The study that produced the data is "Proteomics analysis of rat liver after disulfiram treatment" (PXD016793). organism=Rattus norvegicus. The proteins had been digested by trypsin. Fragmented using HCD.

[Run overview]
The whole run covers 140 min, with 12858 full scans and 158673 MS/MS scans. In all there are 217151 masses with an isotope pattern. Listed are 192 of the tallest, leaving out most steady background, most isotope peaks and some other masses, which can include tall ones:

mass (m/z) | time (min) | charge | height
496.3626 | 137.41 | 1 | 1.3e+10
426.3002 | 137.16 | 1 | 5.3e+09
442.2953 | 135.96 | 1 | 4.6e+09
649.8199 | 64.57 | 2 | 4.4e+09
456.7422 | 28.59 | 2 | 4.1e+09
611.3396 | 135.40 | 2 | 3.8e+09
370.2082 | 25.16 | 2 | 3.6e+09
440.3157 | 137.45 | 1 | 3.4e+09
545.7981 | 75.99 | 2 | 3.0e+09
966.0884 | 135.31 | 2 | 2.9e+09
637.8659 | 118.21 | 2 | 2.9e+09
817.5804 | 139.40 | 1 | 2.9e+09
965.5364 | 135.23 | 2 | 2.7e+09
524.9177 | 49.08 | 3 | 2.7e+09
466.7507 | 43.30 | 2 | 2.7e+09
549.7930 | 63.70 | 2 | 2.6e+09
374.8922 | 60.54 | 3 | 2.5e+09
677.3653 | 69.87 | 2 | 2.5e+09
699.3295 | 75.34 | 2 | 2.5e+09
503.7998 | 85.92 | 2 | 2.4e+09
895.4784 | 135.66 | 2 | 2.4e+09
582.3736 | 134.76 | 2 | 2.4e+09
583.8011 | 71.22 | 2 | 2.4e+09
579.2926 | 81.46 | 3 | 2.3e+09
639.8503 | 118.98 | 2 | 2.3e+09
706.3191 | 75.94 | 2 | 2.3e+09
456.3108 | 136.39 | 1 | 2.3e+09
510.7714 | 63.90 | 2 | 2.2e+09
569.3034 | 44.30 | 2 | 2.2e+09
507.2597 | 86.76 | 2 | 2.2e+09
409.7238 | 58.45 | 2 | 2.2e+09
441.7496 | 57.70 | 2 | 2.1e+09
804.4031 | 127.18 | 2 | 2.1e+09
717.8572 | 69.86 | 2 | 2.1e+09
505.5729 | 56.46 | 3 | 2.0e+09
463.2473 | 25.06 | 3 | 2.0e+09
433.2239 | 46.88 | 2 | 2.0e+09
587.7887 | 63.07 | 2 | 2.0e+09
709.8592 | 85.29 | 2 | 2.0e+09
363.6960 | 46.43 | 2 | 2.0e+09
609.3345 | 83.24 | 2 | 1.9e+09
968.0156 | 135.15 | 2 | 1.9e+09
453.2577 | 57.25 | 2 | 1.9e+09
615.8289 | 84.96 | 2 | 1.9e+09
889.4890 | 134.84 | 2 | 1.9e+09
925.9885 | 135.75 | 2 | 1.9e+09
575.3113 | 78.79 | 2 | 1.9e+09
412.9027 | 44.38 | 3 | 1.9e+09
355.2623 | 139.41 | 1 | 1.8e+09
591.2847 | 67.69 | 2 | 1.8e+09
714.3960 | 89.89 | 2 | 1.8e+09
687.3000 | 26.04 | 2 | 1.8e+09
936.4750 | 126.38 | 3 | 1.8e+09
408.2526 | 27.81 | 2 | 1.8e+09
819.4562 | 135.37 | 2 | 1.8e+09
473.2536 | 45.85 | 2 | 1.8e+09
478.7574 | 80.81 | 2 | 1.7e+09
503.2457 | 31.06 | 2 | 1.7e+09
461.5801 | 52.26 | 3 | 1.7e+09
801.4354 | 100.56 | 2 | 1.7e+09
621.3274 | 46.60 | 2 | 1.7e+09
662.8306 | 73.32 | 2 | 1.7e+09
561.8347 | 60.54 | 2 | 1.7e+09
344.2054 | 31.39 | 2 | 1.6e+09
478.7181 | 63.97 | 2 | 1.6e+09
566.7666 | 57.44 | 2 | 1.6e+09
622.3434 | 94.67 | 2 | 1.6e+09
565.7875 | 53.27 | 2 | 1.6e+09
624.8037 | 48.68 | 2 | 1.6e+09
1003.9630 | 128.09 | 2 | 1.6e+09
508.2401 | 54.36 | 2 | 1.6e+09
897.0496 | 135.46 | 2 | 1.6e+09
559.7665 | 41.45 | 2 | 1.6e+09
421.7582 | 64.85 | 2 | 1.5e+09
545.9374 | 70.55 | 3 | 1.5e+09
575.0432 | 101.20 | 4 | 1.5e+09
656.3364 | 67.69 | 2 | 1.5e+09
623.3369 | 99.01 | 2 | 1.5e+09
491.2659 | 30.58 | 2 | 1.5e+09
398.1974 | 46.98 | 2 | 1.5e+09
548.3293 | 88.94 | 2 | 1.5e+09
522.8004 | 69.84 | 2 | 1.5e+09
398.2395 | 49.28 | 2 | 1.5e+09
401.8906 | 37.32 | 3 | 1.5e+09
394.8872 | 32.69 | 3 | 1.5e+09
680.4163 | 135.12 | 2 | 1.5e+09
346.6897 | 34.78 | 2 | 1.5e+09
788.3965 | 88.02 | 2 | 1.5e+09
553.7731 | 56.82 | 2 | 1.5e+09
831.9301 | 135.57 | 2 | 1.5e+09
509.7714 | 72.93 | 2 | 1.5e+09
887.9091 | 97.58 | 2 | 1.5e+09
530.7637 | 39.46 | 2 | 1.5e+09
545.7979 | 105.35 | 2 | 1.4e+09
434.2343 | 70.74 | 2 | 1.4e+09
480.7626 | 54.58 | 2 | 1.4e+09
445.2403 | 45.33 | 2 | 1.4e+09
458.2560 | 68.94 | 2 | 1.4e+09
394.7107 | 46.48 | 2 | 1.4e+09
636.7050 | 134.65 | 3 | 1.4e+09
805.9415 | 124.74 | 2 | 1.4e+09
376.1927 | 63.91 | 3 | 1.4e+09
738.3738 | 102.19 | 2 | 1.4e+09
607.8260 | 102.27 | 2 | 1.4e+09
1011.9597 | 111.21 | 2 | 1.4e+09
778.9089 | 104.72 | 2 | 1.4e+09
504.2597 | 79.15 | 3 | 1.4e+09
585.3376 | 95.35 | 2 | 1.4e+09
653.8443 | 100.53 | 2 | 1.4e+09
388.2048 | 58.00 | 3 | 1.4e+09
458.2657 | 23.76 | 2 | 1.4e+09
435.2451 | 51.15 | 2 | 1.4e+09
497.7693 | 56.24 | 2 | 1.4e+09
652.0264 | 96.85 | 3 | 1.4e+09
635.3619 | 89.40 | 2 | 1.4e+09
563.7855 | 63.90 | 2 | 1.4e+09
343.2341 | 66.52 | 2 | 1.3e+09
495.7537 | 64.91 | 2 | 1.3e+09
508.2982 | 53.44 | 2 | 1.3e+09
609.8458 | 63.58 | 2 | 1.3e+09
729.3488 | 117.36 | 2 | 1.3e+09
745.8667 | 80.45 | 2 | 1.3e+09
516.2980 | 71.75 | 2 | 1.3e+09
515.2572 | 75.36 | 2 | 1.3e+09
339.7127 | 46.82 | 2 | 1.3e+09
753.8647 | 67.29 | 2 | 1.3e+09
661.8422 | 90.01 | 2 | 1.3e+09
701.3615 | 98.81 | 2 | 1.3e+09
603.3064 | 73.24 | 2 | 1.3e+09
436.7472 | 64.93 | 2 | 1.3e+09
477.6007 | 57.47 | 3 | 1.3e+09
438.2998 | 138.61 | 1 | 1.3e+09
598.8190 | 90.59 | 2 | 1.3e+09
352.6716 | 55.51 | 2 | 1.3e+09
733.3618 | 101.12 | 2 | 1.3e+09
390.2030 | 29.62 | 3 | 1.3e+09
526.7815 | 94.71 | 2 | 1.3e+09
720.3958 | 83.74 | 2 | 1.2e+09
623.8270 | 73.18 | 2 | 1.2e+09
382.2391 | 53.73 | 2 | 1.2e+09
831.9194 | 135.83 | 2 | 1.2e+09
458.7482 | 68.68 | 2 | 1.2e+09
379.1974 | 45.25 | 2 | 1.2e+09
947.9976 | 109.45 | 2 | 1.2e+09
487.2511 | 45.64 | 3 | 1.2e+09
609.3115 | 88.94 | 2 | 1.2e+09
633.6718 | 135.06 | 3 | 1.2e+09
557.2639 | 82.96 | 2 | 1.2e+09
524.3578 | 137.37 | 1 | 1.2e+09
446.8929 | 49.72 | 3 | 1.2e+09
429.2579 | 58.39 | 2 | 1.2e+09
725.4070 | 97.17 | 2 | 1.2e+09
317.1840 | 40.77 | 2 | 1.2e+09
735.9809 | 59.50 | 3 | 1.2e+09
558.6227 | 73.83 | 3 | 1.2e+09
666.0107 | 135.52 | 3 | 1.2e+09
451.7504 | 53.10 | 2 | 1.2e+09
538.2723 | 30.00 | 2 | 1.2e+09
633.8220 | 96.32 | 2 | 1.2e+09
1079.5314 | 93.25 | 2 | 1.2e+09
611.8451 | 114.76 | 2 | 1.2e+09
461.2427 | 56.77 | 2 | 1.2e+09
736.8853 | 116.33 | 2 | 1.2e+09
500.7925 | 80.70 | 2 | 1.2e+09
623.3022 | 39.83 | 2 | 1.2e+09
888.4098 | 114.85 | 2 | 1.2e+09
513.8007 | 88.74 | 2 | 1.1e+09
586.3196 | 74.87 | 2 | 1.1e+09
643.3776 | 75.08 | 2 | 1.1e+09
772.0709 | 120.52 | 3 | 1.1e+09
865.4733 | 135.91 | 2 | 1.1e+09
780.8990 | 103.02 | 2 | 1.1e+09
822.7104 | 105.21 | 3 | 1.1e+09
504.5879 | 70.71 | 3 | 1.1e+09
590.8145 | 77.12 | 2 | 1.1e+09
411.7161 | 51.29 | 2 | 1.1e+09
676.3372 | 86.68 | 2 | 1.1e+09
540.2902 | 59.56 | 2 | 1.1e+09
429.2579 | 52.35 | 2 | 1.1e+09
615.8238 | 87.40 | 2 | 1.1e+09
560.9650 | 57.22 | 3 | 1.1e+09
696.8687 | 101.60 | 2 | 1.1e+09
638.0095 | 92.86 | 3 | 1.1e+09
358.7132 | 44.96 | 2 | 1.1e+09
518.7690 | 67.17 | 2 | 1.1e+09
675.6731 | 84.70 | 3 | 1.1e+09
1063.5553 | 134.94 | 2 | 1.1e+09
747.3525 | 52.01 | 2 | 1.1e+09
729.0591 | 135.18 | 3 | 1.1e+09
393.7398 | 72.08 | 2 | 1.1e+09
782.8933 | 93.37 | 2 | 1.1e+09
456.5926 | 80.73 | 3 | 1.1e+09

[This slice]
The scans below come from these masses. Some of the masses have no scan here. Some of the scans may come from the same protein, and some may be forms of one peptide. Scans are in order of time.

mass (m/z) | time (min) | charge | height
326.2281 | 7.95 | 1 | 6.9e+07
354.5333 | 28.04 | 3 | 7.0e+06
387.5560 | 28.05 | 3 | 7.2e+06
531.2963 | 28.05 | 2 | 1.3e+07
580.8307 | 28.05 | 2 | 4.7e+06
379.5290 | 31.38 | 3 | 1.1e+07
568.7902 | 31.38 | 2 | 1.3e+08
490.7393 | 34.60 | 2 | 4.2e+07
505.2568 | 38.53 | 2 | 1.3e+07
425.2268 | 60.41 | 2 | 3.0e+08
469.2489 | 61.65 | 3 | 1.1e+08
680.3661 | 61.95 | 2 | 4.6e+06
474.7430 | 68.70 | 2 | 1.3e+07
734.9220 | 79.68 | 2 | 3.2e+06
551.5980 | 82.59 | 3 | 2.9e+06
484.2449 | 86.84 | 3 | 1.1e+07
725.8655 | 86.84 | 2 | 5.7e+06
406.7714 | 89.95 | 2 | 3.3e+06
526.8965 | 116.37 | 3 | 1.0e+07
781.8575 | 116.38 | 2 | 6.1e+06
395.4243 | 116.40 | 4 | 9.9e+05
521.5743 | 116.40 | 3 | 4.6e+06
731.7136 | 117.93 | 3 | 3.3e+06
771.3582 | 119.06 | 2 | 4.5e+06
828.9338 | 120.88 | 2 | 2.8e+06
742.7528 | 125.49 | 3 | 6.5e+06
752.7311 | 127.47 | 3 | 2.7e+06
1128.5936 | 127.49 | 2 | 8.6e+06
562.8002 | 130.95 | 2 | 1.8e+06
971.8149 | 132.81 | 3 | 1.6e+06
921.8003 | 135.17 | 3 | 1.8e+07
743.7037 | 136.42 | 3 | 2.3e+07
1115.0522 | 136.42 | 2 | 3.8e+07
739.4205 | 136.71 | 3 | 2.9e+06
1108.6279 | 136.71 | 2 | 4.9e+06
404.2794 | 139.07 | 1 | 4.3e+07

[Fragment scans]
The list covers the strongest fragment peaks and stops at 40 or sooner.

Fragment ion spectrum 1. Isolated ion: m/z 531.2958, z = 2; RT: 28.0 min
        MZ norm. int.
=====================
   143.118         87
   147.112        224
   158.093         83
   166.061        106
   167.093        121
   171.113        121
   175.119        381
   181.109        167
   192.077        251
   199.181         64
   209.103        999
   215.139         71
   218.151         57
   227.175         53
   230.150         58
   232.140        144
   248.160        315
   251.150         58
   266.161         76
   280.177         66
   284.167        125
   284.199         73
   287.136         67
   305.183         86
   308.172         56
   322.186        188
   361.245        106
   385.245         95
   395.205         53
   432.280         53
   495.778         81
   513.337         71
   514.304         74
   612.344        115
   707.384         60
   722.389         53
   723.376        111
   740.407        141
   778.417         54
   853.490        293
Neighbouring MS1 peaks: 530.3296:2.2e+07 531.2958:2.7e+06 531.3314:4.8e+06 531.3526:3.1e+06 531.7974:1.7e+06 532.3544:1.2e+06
Annotated peaks: y1 +K (147.112) | y2 +H (284.167) | y5 +TVQ (612.344) | y6 +Q (740.407) | y7 +I (853.490) | y8++ +H (495.778) | b2 +AH (209.103) | b3 +I (322.186) | b7 (778.417) | y2-H2O (266.161) | y3-NH3 (395.205) | y6-H2O (722.389) | y6-NH3 (723.376) | a2 (181.109) | internal HI (251.150)
Top candidate: AHIQTVQHK, 99%
Source protein: Long-chain specific acyl-CoA dehydrogenase, mitochondrial (Acadl, P15650)

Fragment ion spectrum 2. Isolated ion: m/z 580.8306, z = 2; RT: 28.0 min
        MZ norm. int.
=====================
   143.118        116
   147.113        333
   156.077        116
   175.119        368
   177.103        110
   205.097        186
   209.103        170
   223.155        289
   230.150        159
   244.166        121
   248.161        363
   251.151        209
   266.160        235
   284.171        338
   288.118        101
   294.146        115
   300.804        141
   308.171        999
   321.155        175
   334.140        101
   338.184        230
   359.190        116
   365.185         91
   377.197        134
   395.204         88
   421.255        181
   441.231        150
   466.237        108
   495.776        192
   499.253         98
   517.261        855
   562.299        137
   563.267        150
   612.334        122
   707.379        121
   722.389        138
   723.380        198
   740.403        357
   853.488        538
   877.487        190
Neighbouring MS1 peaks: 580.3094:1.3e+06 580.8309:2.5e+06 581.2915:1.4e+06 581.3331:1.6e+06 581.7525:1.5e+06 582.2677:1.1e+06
Compared with scan 1, this peptide measures about 99.07 Da heavier. The two peak together, so the shorter may have broken off the longer in the ion source. Recurring here: scan 1's y1, y2, y6, y7 and y8++. Moved by the same mass: scan 1's b2 to 308.171 (b3 here), b3 to 421.255 (b4 here), b7 to 877.487 (b8 here).
Annotated peaks: y1 +K (147.113) | y2 +H (284.171) | y6 (740.403) | y7 +I (853.488) | y8++ +H (495.776) | b3 +VAH (308.171) | b4 +I (421.255) | b8 (877.487) | y2-H2O (266.160) | y3-NH3 (395.204) | y6-H2O (722.389) | y6-NH3 (723.380) | a2 (143.118) | internal AH (209.103) | internal HI-CO (223.155) | internal HI (251.151) | internal TVQH (466.237)
Top candidate: VAHIQTVQHK, 99%
Source protein: Long-chain specific acyl-CoA dehydrogenase, mitochondrial (Acadl, P15650)

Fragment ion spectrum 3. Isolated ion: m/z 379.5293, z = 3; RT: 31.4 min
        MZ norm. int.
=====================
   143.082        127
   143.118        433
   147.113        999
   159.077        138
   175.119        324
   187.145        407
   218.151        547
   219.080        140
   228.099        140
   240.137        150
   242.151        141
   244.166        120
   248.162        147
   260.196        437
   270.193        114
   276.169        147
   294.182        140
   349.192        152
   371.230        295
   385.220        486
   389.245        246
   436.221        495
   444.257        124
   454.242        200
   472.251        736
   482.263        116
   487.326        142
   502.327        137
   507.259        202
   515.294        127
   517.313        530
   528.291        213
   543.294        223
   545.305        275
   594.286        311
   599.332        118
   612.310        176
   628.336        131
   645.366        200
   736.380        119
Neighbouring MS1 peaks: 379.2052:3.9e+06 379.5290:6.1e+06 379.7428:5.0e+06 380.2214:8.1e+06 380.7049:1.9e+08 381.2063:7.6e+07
Annotated peaks: y1 +K (147.113) | y2 +A (218.151) | y3 +M (349.192) | y4 +S (436.221) | y5 +A (507.259) | y6 +S (594.286) | b2 +RL (270.193) | b3 +D (385.220) | b4 +S (472.251) | b5 +A (543.294) | b4-H2O (454.242) | b6-H2O (612.310) | a4 (444.257) | a5 (515.294) | internal SA (159.077) | internal SM (219.080)
Top candidate: RLDSASASMAK, 99%
Source protein: Long-chain specific acyl-CoA dehydrogenase, mitochondrial (Acadl, P15650)

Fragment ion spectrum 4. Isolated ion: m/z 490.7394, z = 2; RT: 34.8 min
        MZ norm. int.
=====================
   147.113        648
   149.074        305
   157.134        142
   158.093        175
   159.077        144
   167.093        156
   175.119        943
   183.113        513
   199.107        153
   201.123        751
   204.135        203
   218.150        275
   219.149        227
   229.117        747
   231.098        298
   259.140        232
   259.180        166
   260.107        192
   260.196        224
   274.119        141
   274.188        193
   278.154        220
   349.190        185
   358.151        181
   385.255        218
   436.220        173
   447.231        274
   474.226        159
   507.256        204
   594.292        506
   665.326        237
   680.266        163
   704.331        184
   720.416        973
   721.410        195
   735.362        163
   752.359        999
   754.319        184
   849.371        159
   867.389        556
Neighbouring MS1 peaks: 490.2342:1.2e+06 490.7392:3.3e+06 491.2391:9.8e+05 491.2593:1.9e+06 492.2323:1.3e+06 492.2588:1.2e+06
Against scan 3, this peptide measures about 156.10 Da lighter. Recurring here: that scan's y1, y2, y3, y4, y5 and y6. Moved by the same mass: that scan's b3 to 229.117 (b2 here).
Annotated peaks: y1 +K (147.113) | y2 +A (218.150) | y3 +M (349.190) | y4 +S (436.220) | y5 +A (507.256) | y6 +S (594.292) | y7 +A (665.326) | y8 +S (752.359) | y9 +D (867.389) | b2 +LD (229.117) | b5 +SAS (474.226) | y9-H2O (849.371) | a2 (201.123) | internal SA (159.077)
Top candidate: LDSASASMAK, 99%
Source protein: Long-chain specific acyl-CoA dehydrogenase, mitochondrial (Acadl, P15650)

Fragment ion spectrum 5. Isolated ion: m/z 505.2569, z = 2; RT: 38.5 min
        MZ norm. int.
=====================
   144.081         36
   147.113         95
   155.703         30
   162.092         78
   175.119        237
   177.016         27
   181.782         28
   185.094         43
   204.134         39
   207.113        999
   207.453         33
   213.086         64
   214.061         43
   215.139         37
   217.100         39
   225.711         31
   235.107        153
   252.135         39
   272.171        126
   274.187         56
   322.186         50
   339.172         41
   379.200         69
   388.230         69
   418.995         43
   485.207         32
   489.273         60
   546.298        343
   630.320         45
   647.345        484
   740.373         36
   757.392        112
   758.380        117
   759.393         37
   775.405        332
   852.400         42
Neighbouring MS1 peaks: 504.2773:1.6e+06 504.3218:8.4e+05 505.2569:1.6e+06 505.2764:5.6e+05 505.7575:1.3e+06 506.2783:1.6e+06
Annotated peaks: y1 +R (175.119) | y2 +V (274.187) | y3 +N (388.230) | y4 +T (489.273) | y5 +G (546.298) | y6 +T (647.345) | y7 +Q (775.405) | b2 +SF (235.107) | y6-NH3 (630.320) | y7-H2O (757.392) | y7-NH3 (758.380) | y7-H2O++ (379.200) | a2 (207.113)
Top candidate: SFQTGTNVR, 99%
Source protein: SEC24 homolog A, COPII coat complex component (Sec24a, D3ZZA8)

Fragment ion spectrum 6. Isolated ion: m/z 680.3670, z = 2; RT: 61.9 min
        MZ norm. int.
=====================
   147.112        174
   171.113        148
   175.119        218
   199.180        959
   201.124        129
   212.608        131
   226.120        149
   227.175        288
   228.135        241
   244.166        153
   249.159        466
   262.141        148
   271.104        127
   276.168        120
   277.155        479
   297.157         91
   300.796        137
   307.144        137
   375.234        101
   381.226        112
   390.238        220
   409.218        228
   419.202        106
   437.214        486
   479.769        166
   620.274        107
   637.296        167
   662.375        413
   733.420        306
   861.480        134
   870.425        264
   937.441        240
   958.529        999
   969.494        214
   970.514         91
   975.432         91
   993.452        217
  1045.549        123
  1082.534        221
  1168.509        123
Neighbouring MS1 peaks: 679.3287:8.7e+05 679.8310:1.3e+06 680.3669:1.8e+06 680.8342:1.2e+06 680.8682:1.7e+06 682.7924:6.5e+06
Annotated peaks: y1 +R (175.119) | y2 +T (276.168) | y3 +V (375.234) | y6 +SSL (662.375) | y7 +A (733.420) | y8 +Q (861.480) | y9 +P (958.529) | y9++ (479.769) | y10 +S (1045.549) | b2 +LG (171.113) | b3 +G (228.135) | b4-H2O (297.157)
Top candidate: LGGSSPQASSLVTR, 99%
Source protein: Signal transducing adaptor family member 2 (Stap2, A0A8I6G264)

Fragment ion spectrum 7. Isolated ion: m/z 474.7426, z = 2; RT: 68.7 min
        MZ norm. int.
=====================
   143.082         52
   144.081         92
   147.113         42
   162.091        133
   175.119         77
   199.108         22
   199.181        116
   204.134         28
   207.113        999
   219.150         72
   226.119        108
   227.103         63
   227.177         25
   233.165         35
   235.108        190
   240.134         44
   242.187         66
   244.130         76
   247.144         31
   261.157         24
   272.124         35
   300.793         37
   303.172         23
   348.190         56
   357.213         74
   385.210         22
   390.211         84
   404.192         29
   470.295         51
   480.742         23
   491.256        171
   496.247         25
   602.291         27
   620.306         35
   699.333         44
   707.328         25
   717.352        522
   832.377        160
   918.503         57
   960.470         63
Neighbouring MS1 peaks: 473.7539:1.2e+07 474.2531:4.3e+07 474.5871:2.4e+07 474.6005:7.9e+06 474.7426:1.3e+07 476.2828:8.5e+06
Annotated peaks: no assignments
Top candidate: unidentified

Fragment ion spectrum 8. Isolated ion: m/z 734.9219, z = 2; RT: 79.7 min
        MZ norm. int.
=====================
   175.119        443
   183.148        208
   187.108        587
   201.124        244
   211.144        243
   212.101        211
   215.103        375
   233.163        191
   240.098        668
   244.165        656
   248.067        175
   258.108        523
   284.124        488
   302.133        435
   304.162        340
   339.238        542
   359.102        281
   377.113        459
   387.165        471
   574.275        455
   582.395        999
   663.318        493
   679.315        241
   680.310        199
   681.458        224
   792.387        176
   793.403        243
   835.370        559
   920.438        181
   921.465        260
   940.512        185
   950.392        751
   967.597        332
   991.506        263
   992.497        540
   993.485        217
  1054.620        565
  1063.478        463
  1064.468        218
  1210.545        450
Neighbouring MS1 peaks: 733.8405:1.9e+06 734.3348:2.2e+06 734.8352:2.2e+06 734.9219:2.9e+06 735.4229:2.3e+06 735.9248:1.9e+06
Annotated peaks: y2 +PK (244.165) | y5 +PLK (582.395) | y6 +V (681.458) | y9 +SQA (967.597) | y10 +S (1054.620) | b2 +DV (215.103) | b3 +S (302.133) | b3-H2O (284.124) | a2 (187.108) | internal PLK (339.238)
Top candidate: DVSLSSQAVPLKPK, 99%
Source protein: Signal transducing adaptor family member 2 (Stap2, A0A8I6G264)

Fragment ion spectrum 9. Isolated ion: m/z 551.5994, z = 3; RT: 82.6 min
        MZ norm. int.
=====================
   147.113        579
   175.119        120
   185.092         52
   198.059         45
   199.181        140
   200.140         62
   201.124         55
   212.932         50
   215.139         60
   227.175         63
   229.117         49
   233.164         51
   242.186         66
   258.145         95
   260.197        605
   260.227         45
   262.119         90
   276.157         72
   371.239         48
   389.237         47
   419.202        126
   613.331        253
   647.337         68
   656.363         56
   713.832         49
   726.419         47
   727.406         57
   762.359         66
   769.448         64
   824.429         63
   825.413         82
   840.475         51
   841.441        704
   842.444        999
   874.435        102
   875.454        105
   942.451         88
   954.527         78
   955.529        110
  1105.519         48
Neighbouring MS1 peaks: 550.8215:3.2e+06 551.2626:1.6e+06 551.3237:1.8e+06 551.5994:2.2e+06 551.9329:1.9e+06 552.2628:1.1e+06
Annotated peaks: y1 +K (147.113) | y2 +E (276.157) | y3 +L (389.237) | y7 (942.451) | y8 +Y (1105.519) | y11++ +PSH (713.832) | y12++ +P (762.359) | y2-H2O (258.145)
Top candidate: GAPPSHYYENFLEK picked at isotope +1, 99%
Source protein: Signal transducing adaptor family member 2 (Stap2, A0A8I6G264)

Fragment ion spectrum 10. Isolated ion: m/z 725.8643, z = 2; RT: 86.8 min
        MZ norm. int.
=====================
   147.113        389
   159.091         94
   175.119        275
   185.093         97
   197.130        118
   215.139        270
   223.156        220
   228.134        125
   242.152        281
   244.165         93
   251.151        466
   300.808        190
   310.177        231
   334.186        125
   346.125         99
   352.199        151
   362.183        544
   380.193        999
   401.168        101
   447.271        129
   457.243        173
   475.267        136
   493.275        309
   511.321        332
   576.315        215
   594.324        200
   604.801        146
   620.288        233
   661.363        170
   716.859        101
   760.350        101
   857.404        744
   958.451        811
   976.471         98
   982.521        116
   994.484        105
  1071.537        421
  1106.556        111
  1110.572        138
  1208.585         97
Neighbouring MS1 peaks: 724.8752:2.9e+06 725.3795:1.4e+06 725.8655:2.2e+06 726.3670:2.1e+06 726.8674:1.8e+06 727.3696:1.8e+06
Annotated peaks: y1 +K (147.113) | y2 +Y (310.177) | y3 +F (457.243) | y6 +STD (760.350) | y7 +P (857.404) | y8 +T (958.451) | y9 +L (1071.537) | y10 +H (1208.585) | y10++ (604.801) | b3 +EIH (380.193) | b4 +L (493.275) | b5 +T (594.324) | b9 (994.484) | b3-H2O (362.183) | b4-H2O (475.267) | b5-H2O (576.315) | b9-H2O (976.471) | a2 (215.139) | a3 (352.199) | precursor-H2O++ (716.859) | internal PS (185.093) | internal IH-CO (223.156) | internal IH (251.151) | internal PSTD (401.168)
Top candidate: EIHLTPSTDFYK, 99%
Source protein: SEC24 homolog A, COPII coat complex component (Sec24a, D3ZZA8)
Probably co-isolated: AGIVQEDVQPPGLK, charge 2, m/z 725.90; its peaks: b3 (242.152) | y5 (511.321) | y9 (982.521) | y10 (1110.572)

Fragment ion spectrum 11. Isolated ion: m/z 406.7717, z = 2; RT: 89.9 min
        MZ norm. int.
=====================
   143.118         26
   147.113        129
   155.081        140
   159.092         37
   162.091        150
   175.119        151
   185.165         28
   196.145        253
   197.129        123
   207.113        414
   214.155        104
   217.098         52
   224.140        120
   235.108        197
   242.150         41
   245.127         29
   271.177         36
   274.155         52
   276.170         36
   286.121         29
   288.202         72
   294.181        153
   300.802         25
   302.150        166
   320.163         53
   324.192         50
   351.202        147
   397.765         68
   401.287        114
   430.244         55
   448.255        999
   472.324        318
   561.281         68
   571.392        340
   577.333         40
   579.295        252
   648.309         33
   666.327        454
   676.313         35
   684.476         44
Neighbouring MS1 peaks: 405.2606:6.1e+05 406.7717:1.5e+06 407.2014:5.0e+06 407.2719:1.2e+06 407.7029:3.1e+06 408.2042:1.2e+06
Annotated peaks: y1 +R (175.119) | y2 +L (288.202) | y3 +L (401.287) | y4 +A (472.324) | y5 +V (571.392) | y6 +L (684.476) | b2 +QL (242.150) | y2-NH3 (271.177) | b2-H2O (224.140) | b3-NH3 (324.192) | a2 (214.155) | precursor-H2O++ (397.765)
Top candidate: QLVALLR, 95%
Source protein: Epsin-1 (Epn1, O88339) (or a close relative)
Probably co-isolated: FSMPGFK, charge 2, m/z 407.20; its peaks: y1 (147.113) | b2 (235.108) | y2 (294.181) | y3 (351.202) | y4 (448.255) | y5 (579.295) | y6 (666.327)

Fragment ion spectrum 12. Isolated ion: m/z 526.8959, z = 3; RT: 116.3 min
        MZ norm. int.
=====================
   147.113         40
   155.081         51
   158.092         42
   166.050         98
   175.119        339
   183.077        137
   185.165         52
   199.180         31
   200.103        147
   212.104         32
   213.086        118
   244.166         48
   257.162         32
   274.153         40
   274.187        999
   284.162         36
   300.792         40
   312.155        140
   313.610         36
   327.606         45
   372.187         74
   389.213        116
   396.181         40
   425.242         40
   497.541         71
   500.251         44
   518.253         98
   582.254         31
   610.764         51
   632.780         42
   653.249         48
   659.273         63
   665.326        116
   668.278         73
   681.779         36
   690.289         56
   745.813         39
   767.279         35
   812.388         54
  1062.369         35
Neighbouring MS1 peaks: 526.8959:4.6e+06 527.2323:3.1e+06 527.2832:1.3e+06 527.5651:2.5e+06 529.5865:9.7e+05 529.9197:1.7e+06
Annotated peaks: y1 +R (175.119) | y2 +V (274.187) | y3 +D (389.213) | y4 +E (518.253) | y5 +F (665.326) | y6 +F (812.388) | y9++ +AE[+37.9469]L (582.254) | y10++ +T (632.780) | y11++ +D (690.289) | b2 +AQ (200.103) | b7 (767.279) | y1-NH3 (158.092) | y2-NH3 (257.162) | y3-NH3 (372.187) | y4-H2O (500.251) | y11-NH3++ (681.779) | y12-NH3++ (745.813) | b2-NH3 (183.077)
Top candidate: AQDTAELFFEDVR + a calcium ion in place of two protons (+37.947 Da) (site open), 90%
Source protein: Long-chain specific acyl-CoA dehydrogenase, mitochondrial (Acadl, P15650)

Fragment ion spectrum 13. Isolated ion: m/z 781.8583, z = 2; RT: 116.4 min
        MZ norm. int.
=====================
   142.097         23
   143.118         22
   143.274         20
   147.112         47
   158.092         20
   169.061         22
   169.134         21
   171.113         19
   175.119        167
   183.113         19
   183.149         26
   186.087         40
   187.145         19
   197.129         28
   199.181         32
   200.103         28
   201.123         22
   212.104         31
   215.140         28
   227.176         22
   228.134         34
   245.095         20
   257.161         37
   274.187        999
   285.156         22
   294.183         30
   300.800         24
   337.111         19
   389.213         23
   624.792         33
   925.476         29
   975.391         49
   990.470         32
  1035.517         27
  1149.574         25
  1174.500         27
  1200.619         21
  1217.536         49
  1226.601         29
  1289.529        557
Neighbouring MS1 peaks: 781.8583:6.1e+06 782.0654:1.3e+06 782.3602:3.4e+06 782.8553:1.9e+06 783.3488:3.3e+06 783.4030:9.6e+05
Against scan 12, the neutral mass is about 15.96 Da lighter. Shared peaks include that scan's b2, y1, y2 and y3.
Annotated peaks: y1 +R (175.119) | y2 +V (274.187) | y3 +D (389.213) | y7 (925.476) | y10 +TAE (1226.601) | b2 +AQ (200.103) | b3 +D[+21.9819] (337.111) | b10 (1174.500) | b11 +D (1289.529) | y1-NH3 (158.092) | y2-NH3 (257.161)
Top candidate: AQDTAELFFEDVR plus a sodium ion in place of a proton (+21.982 Da), site not determined, 90%
Source protein: Long-chain specific acyl-CoA dehydrogenase, mitochondrial (Acadl, P15650)

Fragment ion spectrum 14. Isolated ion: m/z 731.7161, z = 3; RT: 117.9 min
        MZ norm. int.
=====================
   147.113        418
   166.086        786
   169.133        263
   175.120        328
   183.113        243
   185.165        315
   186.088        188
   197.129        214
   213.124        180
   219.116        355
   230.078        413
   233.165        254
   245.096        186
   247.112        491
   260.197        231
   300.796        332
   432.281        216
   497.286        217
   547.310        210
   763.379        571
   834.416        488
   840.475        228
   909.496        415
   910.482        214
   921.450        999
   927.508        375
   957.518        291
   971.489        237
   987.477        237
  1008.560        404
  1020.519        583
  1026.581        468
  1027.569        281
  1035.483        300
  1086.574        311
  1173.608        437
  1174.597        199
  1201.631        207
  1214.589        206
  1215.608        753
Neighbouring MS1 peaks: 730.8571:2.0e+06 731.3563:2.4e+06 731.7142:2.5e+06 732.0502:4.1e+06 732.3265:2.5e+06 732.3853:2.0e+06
Annotated peaks: y1 +K (147.113) | y2 +I (260.197) | y4 +AT (432.281) | y5 +D (547.310) | y7 +SE (763.379) | y8 +A (834.416) | y9 +S (921.450) | y10 +V (1020.519) | b4 (497.286) | b7 +PVF (840.475) | b8 +S (927.508) | b9 +V (1026.581) | b10 +M[+15.9949] (1173.608) | b8-H2O (909.496) | b9-H2O (1008.560) | a2 (185.165) | internal PV-CO (169.133) | internal PV (197.129) | internal VM[+15.9949]-CO (219.116) | internal VM[+15.9949] (247.112)
Top candidate: VIFHPVFSVM[+15.9949]VSASEDATIK, 99%
Source protein: Platelet-activating factor acetylhydrolase IB subunit alpha (Pafah1b1, P63004)

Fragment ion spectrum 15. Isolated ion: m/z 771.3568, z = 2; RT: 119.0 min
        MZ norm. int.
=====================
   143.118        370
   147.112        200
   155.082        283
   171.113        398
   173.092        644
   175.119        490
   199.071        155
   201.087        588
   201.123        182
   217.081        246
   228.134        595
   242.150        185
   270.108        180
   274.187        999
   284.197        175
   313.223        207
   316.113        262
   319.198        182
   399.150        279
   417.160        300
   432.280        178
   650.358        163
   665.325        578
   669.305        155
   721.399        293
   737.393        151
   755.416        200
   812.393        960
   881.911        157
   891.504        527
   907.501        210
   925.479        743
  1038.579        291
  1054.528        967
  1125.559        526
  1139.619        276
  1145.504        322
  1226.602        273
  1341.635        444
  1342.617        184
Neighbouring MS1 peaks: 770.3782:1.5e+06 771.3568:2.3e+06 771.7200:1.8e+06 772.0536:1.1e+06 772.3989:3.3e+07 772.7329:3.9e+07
Against scan 13, the neutral mass is about 21.00 Da lighter. Recurring here: scan 13's y1, y2, y7 and y10. Moved by the same mass: that scan's b3 to 316.113.
Annotated peaks: y1 +R (175.119) | y2 +V (274.187) | y5 +FED (665.325) | y6 +F (812.393) | y7 +L (925.479) | y8 +E (1054.528) | y9 +A (1125.559) | y10 +T (1226.602) | y11 +D (1341.635) | b2 +AQ[+0.9840] (201.087) | b3 +D (316.113) | b4 +T (417.160) | b4-H2O (399.150) | a2 (173.092) | internal DT-H2O (199.071) | internal DT (217.081)
Top candidate: AQ[+0.9840]DTAELFFEDVR, 98%
Source protein: Long-chain specific acyl-CoA dehydrogenase, mitochondrial (Acadl, P15650)

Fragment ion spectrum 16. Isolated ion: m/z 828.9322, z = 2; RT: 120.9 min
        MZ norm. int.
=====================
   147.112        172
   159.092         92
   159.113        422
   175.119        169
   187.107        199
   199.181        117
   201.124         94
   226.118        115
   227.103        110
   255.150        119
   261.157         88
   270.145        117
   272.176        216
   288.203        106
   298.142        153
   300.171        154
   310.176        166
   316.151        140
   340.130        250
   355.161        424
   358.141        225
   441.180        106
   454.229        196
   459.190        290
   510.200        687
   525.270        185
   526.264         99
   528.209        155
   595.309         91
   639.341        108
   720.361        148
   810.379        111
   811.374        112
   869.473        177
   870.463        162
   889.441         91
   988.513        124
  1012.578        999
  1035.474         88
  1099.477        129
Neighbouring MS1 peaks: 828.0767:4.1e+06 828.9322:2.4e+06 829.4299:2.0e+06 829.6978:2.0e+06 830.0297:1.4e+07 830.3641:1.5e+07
Annotated peaks: y1 +K (147.112) | y2 +N (261.157) | y9 (1012.578) | b3 +C[+39.9949]TL (358.141) | b4 +T (459.190) | b3-H2O (340.130) | b4-H2O (441.180) | b5-H2O (528.209) | internal PQTQA (526.264) | internal PQTQAL (639.341)
Top candidate: C[+39.9949]TLTSVPQTQALLNK, 40%
Source protein: SEC24 homolog A, COPII coat complex component (Sec24a, D3ZZA8), if the peptide is right

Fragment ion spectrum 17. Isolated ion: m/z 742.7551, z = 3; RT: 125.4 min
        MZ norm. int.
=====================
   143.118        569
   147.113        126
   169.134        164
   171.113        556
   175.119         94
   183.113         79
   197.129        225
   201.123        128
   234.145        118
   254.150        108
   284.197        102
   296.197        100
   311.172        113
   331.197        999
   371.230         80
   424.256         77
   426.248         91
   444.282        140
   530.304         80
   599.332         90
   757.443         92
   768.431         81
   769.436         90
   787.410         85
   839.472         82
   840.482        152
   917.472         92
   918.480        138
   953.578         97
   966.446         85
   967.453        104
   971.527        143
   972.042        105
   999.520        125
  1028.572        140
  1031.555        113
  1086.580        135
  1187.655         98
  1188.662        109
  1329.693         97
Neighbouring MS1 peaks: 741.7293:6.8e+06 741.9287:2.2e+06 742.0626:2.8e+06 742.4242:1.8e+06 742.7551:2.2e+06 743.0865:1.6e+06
Annotated peaks: no assignments
Top candidate: no reliable match

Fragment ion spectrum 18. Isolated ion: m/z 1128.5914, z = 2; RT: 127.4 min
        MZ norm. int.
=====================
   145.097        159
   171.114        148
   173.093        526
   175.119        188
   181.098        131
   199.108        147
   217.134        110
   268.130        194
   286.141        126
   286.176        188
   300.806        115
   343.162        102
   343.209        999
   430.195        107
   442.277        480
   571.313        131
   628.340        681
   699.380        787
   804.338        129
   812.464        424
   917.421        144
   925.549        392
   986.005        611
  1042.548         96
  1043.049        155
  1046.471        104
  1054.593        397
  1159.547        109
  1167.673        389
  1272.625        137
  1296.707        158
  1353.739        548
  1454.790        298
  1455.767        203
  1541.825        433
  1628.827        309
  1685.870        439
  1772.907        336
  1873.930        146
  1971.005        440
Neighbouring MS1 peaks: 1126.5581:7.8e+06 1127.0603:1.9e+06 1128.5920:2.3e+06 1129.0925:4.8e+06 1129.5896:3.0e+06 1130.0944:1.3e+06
Annotated peaks: y1 +R (175.119) | y3 +PA (343.209) | y4 +V (442.277) | y7 +AGE (699.380) | y8 +L (812.464) | y9 +L (925.549) | y10 +E (1054.593) | y11 +L (1167.673) | y12 +E (1296.707) | y13 +G (1353.739) | y14 +T (1454.790) | y15 +S (1541.825) | y18 +SGS (1772.907) | y20 +PT (1971.005) | y20++ (986.005) | y21++ +L (1042.548) | b2 +TA (173.093) | b3 +L (286.176) | b6 +PTS (571.313) | b17 (1628.827) | b18 +G (1685.870) | a2 (145.097) | internal PT-CO (171.114) | internal PT-H2O (181.098) | internal PT (199.108) | internal PTS-H2O (268.130) | internal PTS (286.141) | internal PTSG (343.162) | internal PTSGS (430.195) | y21++ isotope (1043.049)
Top candidate: TALPTSGSSTGELELLAGEVPAR, 99%
Source protein: Epsin-1 (Epn1, O88339)

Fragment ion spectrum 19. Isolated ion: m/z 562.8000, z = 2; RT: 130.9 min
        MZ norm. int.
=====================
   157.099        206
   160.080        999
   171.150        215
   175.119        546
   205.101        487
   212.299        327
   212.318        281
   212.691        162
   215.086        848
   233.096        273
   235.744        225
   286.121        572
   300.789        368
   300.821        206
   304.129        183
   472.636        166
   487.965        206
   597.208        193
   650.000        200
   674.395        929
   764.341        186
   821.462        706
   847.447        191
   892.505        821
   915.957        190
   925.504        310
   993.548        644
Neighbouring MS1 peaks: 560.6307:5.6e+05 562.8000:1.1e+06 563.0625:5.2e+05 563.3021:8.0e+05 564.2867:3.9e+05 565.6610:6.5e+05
Annotated peaks: y1 +R (175.119) | y5 (674.395) | y6 +F (821.462) | y7 +A (892.505) | y8 +T (993.548) | b2 +MT (233.096) | b3 +A (304.129) | b2-H2O (215.086) | b3-H2O (286.121) | a2 (205.101)
Top candidate: MTAFISWLR, 99%
Source protein: SEC24 homolog A, COPII coat complex component (Sec24a, D3ZZA8)

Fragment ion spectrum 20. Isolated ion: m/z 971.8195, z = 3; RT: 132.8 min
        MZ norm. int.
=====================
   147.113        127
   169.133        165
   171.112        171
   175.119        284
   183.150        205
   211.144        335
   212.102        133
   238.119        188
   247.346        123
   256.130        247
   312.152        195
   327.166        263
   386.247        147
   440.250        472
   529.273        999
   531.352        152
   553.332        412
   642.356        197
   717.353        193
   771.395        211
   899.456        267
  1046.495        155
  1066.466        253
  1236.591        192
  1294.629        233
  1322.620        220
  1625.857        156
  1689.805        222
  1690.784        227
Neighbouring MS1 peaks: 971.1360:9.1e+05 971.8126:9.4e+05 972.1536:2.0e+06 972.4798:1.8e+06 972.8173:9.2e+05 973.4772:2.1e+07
Annotated peaks: y1 +R (175.119) | y4 +PQE (529.273) | y5 +L (642.356) | y6 +E (771.395) | y7 +Q (899.456) | y8 +M[+15.9949] (1046.495) | y13 (1689.805) | b2 +LP (211.144) | b5 +ASA (440.250) | b6 +L (553.332) | y4-H2O++ (256.130) | a2 (183.150) | internal LG (171.112) | internal PASA (327.166)
Top candidate: LPASALLGEENKGFYYLM[+15.9949]QELPQER picked at isotope +1, 60% or LPASALLGEEN[+0.9840]KGFYYLM[+15.9949]QELPQER, 30%
The 1 Da shift has two readings: isotope or deamidation.
Source protein: Long-chain specific acyl-CoA dehydrogenase, mitochondrial (Acadl, P15650)

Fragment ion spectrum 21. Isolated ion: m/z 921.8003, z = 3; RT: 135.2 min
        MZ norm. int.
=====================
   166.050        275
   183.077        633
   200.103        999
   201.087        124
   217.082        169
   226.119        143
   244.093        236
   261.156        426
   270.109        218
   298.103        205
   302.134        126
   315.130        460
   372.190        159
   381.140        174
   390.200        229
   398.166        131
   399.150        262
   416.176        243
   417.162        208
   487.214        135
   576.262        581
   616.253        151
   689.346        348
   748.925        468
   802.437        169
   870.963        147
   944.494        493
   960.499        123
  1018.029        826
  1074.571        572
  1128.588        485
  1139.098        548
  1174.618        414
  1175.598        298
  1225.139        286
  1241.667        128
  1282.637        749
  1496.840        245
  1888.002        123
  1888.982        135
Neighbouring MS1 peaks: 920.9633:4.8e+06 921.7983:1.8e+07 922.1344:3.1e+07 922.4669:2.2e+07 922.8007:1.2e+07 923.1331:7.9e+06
Against scan 12, this peptide measures about 1184.71 Da heavier. Shared peaks include that scan's b2. Shifted by that mass, divided by the ion's charge: scan 12's y9++ to 1174.618 (y21++ here), y10++ to 1225.139 (y22++ here), y11++ to 1282.637 (y23++ here).
Annotated peaks: y2 +NK (261.156) | y3 +E (390.200) | y5 +GE (576.262) | y6 +L (689.346) | y7 +L (802.437) | y9 +SA (960.499) | y11 +PA (1128.588) | y12 +L (1241.667) | y14 +VR (1496.840) | y14++ (748.925) | y16++ +ED (870.963) | y17 +F (1888.002) | y17++ (944.494) | y18++ +F (1018.029) | y19++ +L (1074.571) | y20++ +E (1139.098) | y21++ +A (1174.618) | y22++ +T (1225.139) | y23++ +D (1282.637) | b2 +AQ (200.103) | b3 +D (315.130) | b4 +T (416.176) | b5 +A (487.214) | b6 +E (616.253) | y3-H2O (372.190) | b2-NH3 (183.077) | b3-NH3 (298.103) | b4-H2O (398.166) | b4-NH3 (399.150) | internal AE (201.087) | internal DT (217.082) | internal QD (244.093) | internal TAE (302.134) | internal DTAE (417.162)
Top candidate: AQDTAELFFEDVRLPASALLGEENK, 99%
Source protein: Long-chain specific acyl-CoA dehydrogenase, mitochondrial (Acadl, P15650)

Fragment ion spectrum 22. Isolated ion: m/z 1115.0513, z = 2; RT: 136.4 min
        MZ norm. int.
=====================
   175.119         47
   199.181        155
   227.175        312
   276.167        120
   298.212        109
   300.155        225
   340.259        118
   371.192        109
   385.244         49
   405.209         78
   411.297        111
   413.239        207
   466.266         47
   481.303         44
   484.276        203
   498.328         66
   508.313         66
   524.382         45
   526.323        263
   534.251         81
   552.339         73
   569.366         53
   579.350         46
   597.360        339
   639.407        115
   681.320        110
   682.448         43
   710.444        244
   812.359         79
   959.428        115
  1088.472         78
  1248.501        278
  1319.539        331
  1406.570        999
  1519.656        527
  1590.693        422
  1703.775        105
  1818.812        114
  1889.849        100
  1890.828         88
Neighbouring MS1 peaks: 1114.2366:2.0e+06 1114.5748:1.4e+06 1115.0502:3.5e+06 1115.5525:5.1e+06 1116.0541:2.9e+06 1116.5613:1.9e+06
Annotated peaks: y1 +R (175.119) | y2 +T (276.167) | y3 +E (405.209) | y4 +E (534.251) | y5 +F (681.320) | y6 +M (812.359) | y7 +F (959.428) | y8 +E (1088.472) | y9 +C[+57.0215] (1248.501) | y10 +A (1319.539) | y11 +S (1406.570) | y12 +I (1519.656) | y13 +A (1590.693) | y14 +L (1703.775) | y15 +D (1818.812) | y16 +A (1889.849) | b2 +LL (227.175) | b3 +I (340.259) | b4 +A (411.297) | b5 +D (526.323) | b6 +L (639.407) | b7 +A (710.444) | b5-H2O (508.313) | a2 (199.181) | a5 (498.328) | a7 (682.448) | internal LIA (298.212) | internal IAD (300.155) | internal ADLA (371.192) | internal LAIS (385.244) | internal LIAD (413.239)
Top candidate: LLIADLAISAC[+57.0215]EFMFEETR, 99%
Source protein: Long-chain specific acyl-CoA dehydrogenase, mitochondrial (Acadl, P15650)

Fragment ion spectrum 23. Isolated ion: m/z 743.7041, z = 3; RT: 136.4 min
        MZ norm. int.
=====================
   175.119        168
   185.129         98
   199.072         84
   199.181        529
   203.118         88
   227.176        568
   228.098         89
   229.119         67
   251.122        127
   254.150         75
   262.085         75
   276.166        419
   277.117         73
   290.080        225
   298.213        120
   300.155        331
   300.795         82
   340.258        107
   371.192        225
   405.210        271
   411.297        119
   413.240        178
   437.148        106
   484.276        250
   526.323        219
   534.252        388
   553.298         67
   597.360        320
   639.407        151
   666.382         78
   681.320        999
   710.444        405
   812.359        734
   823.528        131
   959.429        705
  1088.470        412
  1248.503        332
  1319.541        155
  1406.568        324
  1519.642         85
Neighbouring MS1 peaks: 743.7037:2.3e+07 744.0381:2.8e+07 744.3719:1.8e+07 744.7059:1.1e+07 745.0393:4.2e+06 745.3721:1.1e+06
Same neutral mass as scan 22, in a different charge state and at about the same time. Shared peaks include scan 22's y5, y6, y7, y8, y9, y10, y11 and y12.
Annotated peaks: y1 +R (175.119) | y2 +T (276.166) | y3 +E (405.210) | y4 +E (534.252) | y5 +F (681.320) | y6 +M (812.359) | y7 +F (959.429) | y8 +E (1088.470) | y9 +C[+57.0215] (1248.503) | y10 +A (1319.541) | y11 +S (1406.568) | y12 +I (1519.642) | b2 +LL (227.176) | b3 +I (340.258) | b4 +A (411.297) | b5 +D (526.323) | b6 +L (639.407) | b7 +A (710.444) | b8 +I (823.528) | a2 (199.181) | internal IA (185.129) | internal DL (229.119) | internal C[+57.0215]E-CO (262.085) | internal EF (277.117) | internal C[+57.0215]E (290.080) | internal LIA (298.213) | internal IAD (300.155) | internal ADLA (371.192) | internal LIAD (413.240) | internal C[+57.0215]EF (437.148)
Top candidate: LLIADLAISAC[+57.0215]EFMFEETR, 99%
Source protein: Long-chain specific acyl-CoA dehydrogenase, mitochondrial (Acadl, P15650)

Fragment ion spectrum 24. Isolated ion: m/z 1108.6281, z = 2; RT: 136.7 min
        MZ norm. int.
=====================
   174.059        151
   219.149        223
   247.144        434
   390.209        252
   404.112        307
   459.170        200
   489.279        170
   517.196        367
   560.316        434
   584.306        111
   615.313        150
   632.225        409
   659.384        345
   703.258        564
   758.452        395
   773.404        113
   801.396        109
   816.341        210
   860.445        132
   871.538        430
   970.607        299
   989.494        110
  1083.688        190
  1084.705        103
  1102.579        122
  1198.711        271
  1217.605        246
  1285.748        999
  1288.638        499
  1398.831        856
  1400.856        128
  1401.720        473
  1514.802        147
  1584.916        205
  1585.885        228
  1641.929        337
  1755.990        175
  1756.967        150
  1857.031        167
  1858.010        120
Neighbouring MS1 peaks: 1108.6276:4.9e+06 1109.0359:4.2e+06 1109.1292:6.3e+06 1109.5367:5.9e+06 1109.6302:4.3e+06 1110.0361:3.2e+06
Annotated peaks: y3 +TNR (390.209) | y4 +V (489.279) | y5 +A (560.316) | y6 +V (659.384) | y7 +V (758.452) | y8 +I (871.538) | y9 +V (970.607) | y10 +L (1083.688) | y11 +D (1198.711) | y12 +S (1285.748) | y13 +L (1398.831) | y14 +W (1584.916) | y15 +G (1641.929) | y16 +N (1755.990) | y17 +T (1857.031) | b2 +VF (247.144) | b6-NH3 (615.313) | b7-NH3 (801.396) | a2 (219.149)
Top candidate: VFITNGWLSDLVIVVAVTNR, 99%
Source protein: Long-chain specific acyl-CoA dehydrogenase, mitochondrial (Acadl, P15650)

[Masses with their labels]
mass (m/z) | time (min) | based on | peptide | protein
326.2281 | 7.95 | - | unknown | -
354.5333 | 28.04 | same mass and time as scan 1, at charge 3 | AHIQTVQHK | Acadl
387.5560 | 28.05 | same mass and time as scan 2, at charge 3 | VAHIQTVQHK | Acadl
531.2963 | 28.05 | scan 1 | AHIQTVQHK | Acadl
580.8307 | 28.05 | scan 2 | VAHIQTVQHK | Acadl
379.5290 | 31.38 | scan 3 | RLDSASASMAK | Acadl
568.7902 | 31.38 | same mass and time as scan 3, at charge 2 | RLDSASASMAK | Acadl
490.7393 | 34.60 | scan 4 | LDSASASMAK | Acadl
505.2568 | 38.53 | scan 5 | SFQTGTNVR | Sec24a
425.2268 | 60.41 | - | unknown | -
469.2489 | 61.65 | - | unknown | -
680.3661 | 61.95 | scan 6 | LGGSSPQASSLVTR | Stap2
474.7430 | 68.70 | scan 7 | unknown | -
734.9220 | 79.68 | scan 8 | DVSLSSQAVPLKPK | Stap2
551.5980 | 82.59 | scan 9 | GAPPSHYYENFLEK picked at isotope +1 | Stap2
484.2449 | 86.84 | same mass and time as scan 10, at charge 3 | EIHLTPSTDFYK | Sec24a
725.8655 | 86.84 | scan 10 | EIHLTPSTDFYK | Sec24a
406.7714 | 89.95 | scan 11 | QLVALLR | Epn1 (or a close relative)
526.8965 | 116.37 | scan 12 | AQDTAELFFEDVR plus a calcium ion in place of two protons (+37.947 Da), site not determined | Acadl
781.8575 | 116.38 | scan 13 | AQDTAELFFEDVR plus a sodium ion in place of a proton (+21.982 Da), site not determined | Acadl
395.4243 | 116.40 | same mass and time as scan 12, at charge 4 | AQDTAELFFEDVR plus a calcium ion in place of two protons (+37.947 Da), site not determined | Acadl
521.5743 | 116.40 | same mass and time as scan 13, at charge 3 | AQDTAELFFEDVR and a sodium ion in place of a proton (+21.982 Da), position not fixed by the fragments | Acadl
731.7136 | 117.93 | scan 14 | VIFHPVFSVM[+15.9949]VSASEDATIK | Pafah1b1
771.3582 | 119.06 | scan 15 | AQ[+0.9840]DTAELFFEDVR | Acadl
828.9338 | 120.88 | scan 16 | C[+39.9949]TLTSVPQTQALLNK (only a guess) | Sec24a, if the peptide is right
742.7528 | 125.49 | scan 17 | unknown | -
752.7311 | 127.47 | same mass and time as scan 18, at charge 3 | TALPTSGSSTGELELLAGEVPAR | Epn1
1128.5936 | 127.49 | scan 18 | TALPTSGSSTGELELLAGEVPAR | Epn1
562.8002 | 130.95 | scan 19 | MTAFISWLR | Sec24a
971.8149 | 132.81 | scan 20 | LPASALLGEENKGFYYLM[+15.9949]QELPQER picked at isotope +1 (uncertain) | Acadl
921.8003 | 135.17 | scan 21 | AQDTAELFFEDVRLPASALLGEENK | Acadl
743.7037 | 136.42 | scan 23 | LLIADLAISAC[+57.0215]EFMFEETR | Acadl
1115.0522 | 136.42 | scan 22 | LLIADLAISAC[+57.0215]EFMFEETR | Acadl
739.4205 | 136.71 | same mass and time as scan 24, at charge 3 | VFITNGWLSDLVIVVAVTNR | Acadl
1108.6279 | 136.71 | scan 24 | VFITNGWLSDLVIVVAVTNR | Acadl
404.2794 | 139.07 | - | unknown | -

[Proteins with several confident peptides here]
- Scans 1, 2, 3, 4, 12, 13, 15, 20, 21, 22, 23 and 24: 9 peptides of Long-chain specific acyl-CoA dehydrogenase, mitochondrial (Acadl, P15650). These scans cover residues 202-221, 255-311, 324-333 and 359-369 of its 430 residues.
- Scans 5, 10 and 19: 3 peptides of SEC24 homolog A, COPII coat complex component (Sec24a, D3ZZA8). These scans cover residues 659-670, 907-915 and 1031-1039 of its 1089 residues. Scan 16 may belong here too.
- Scans 6, 8 and 9: 3 peptides of Signal transducing adaptor family member 2 (Stap2, A0A8I6G264). These scans cover residues 17-30, 336-349 and 380-393 of its 413 residues.
- Scans 11 and 18: 2 peptides of Epsin-1 (Epn1, O88339). These scans cover residues 129-135 and 411-433 of its 575 residues. 1 of the peptides could also come from a close relative.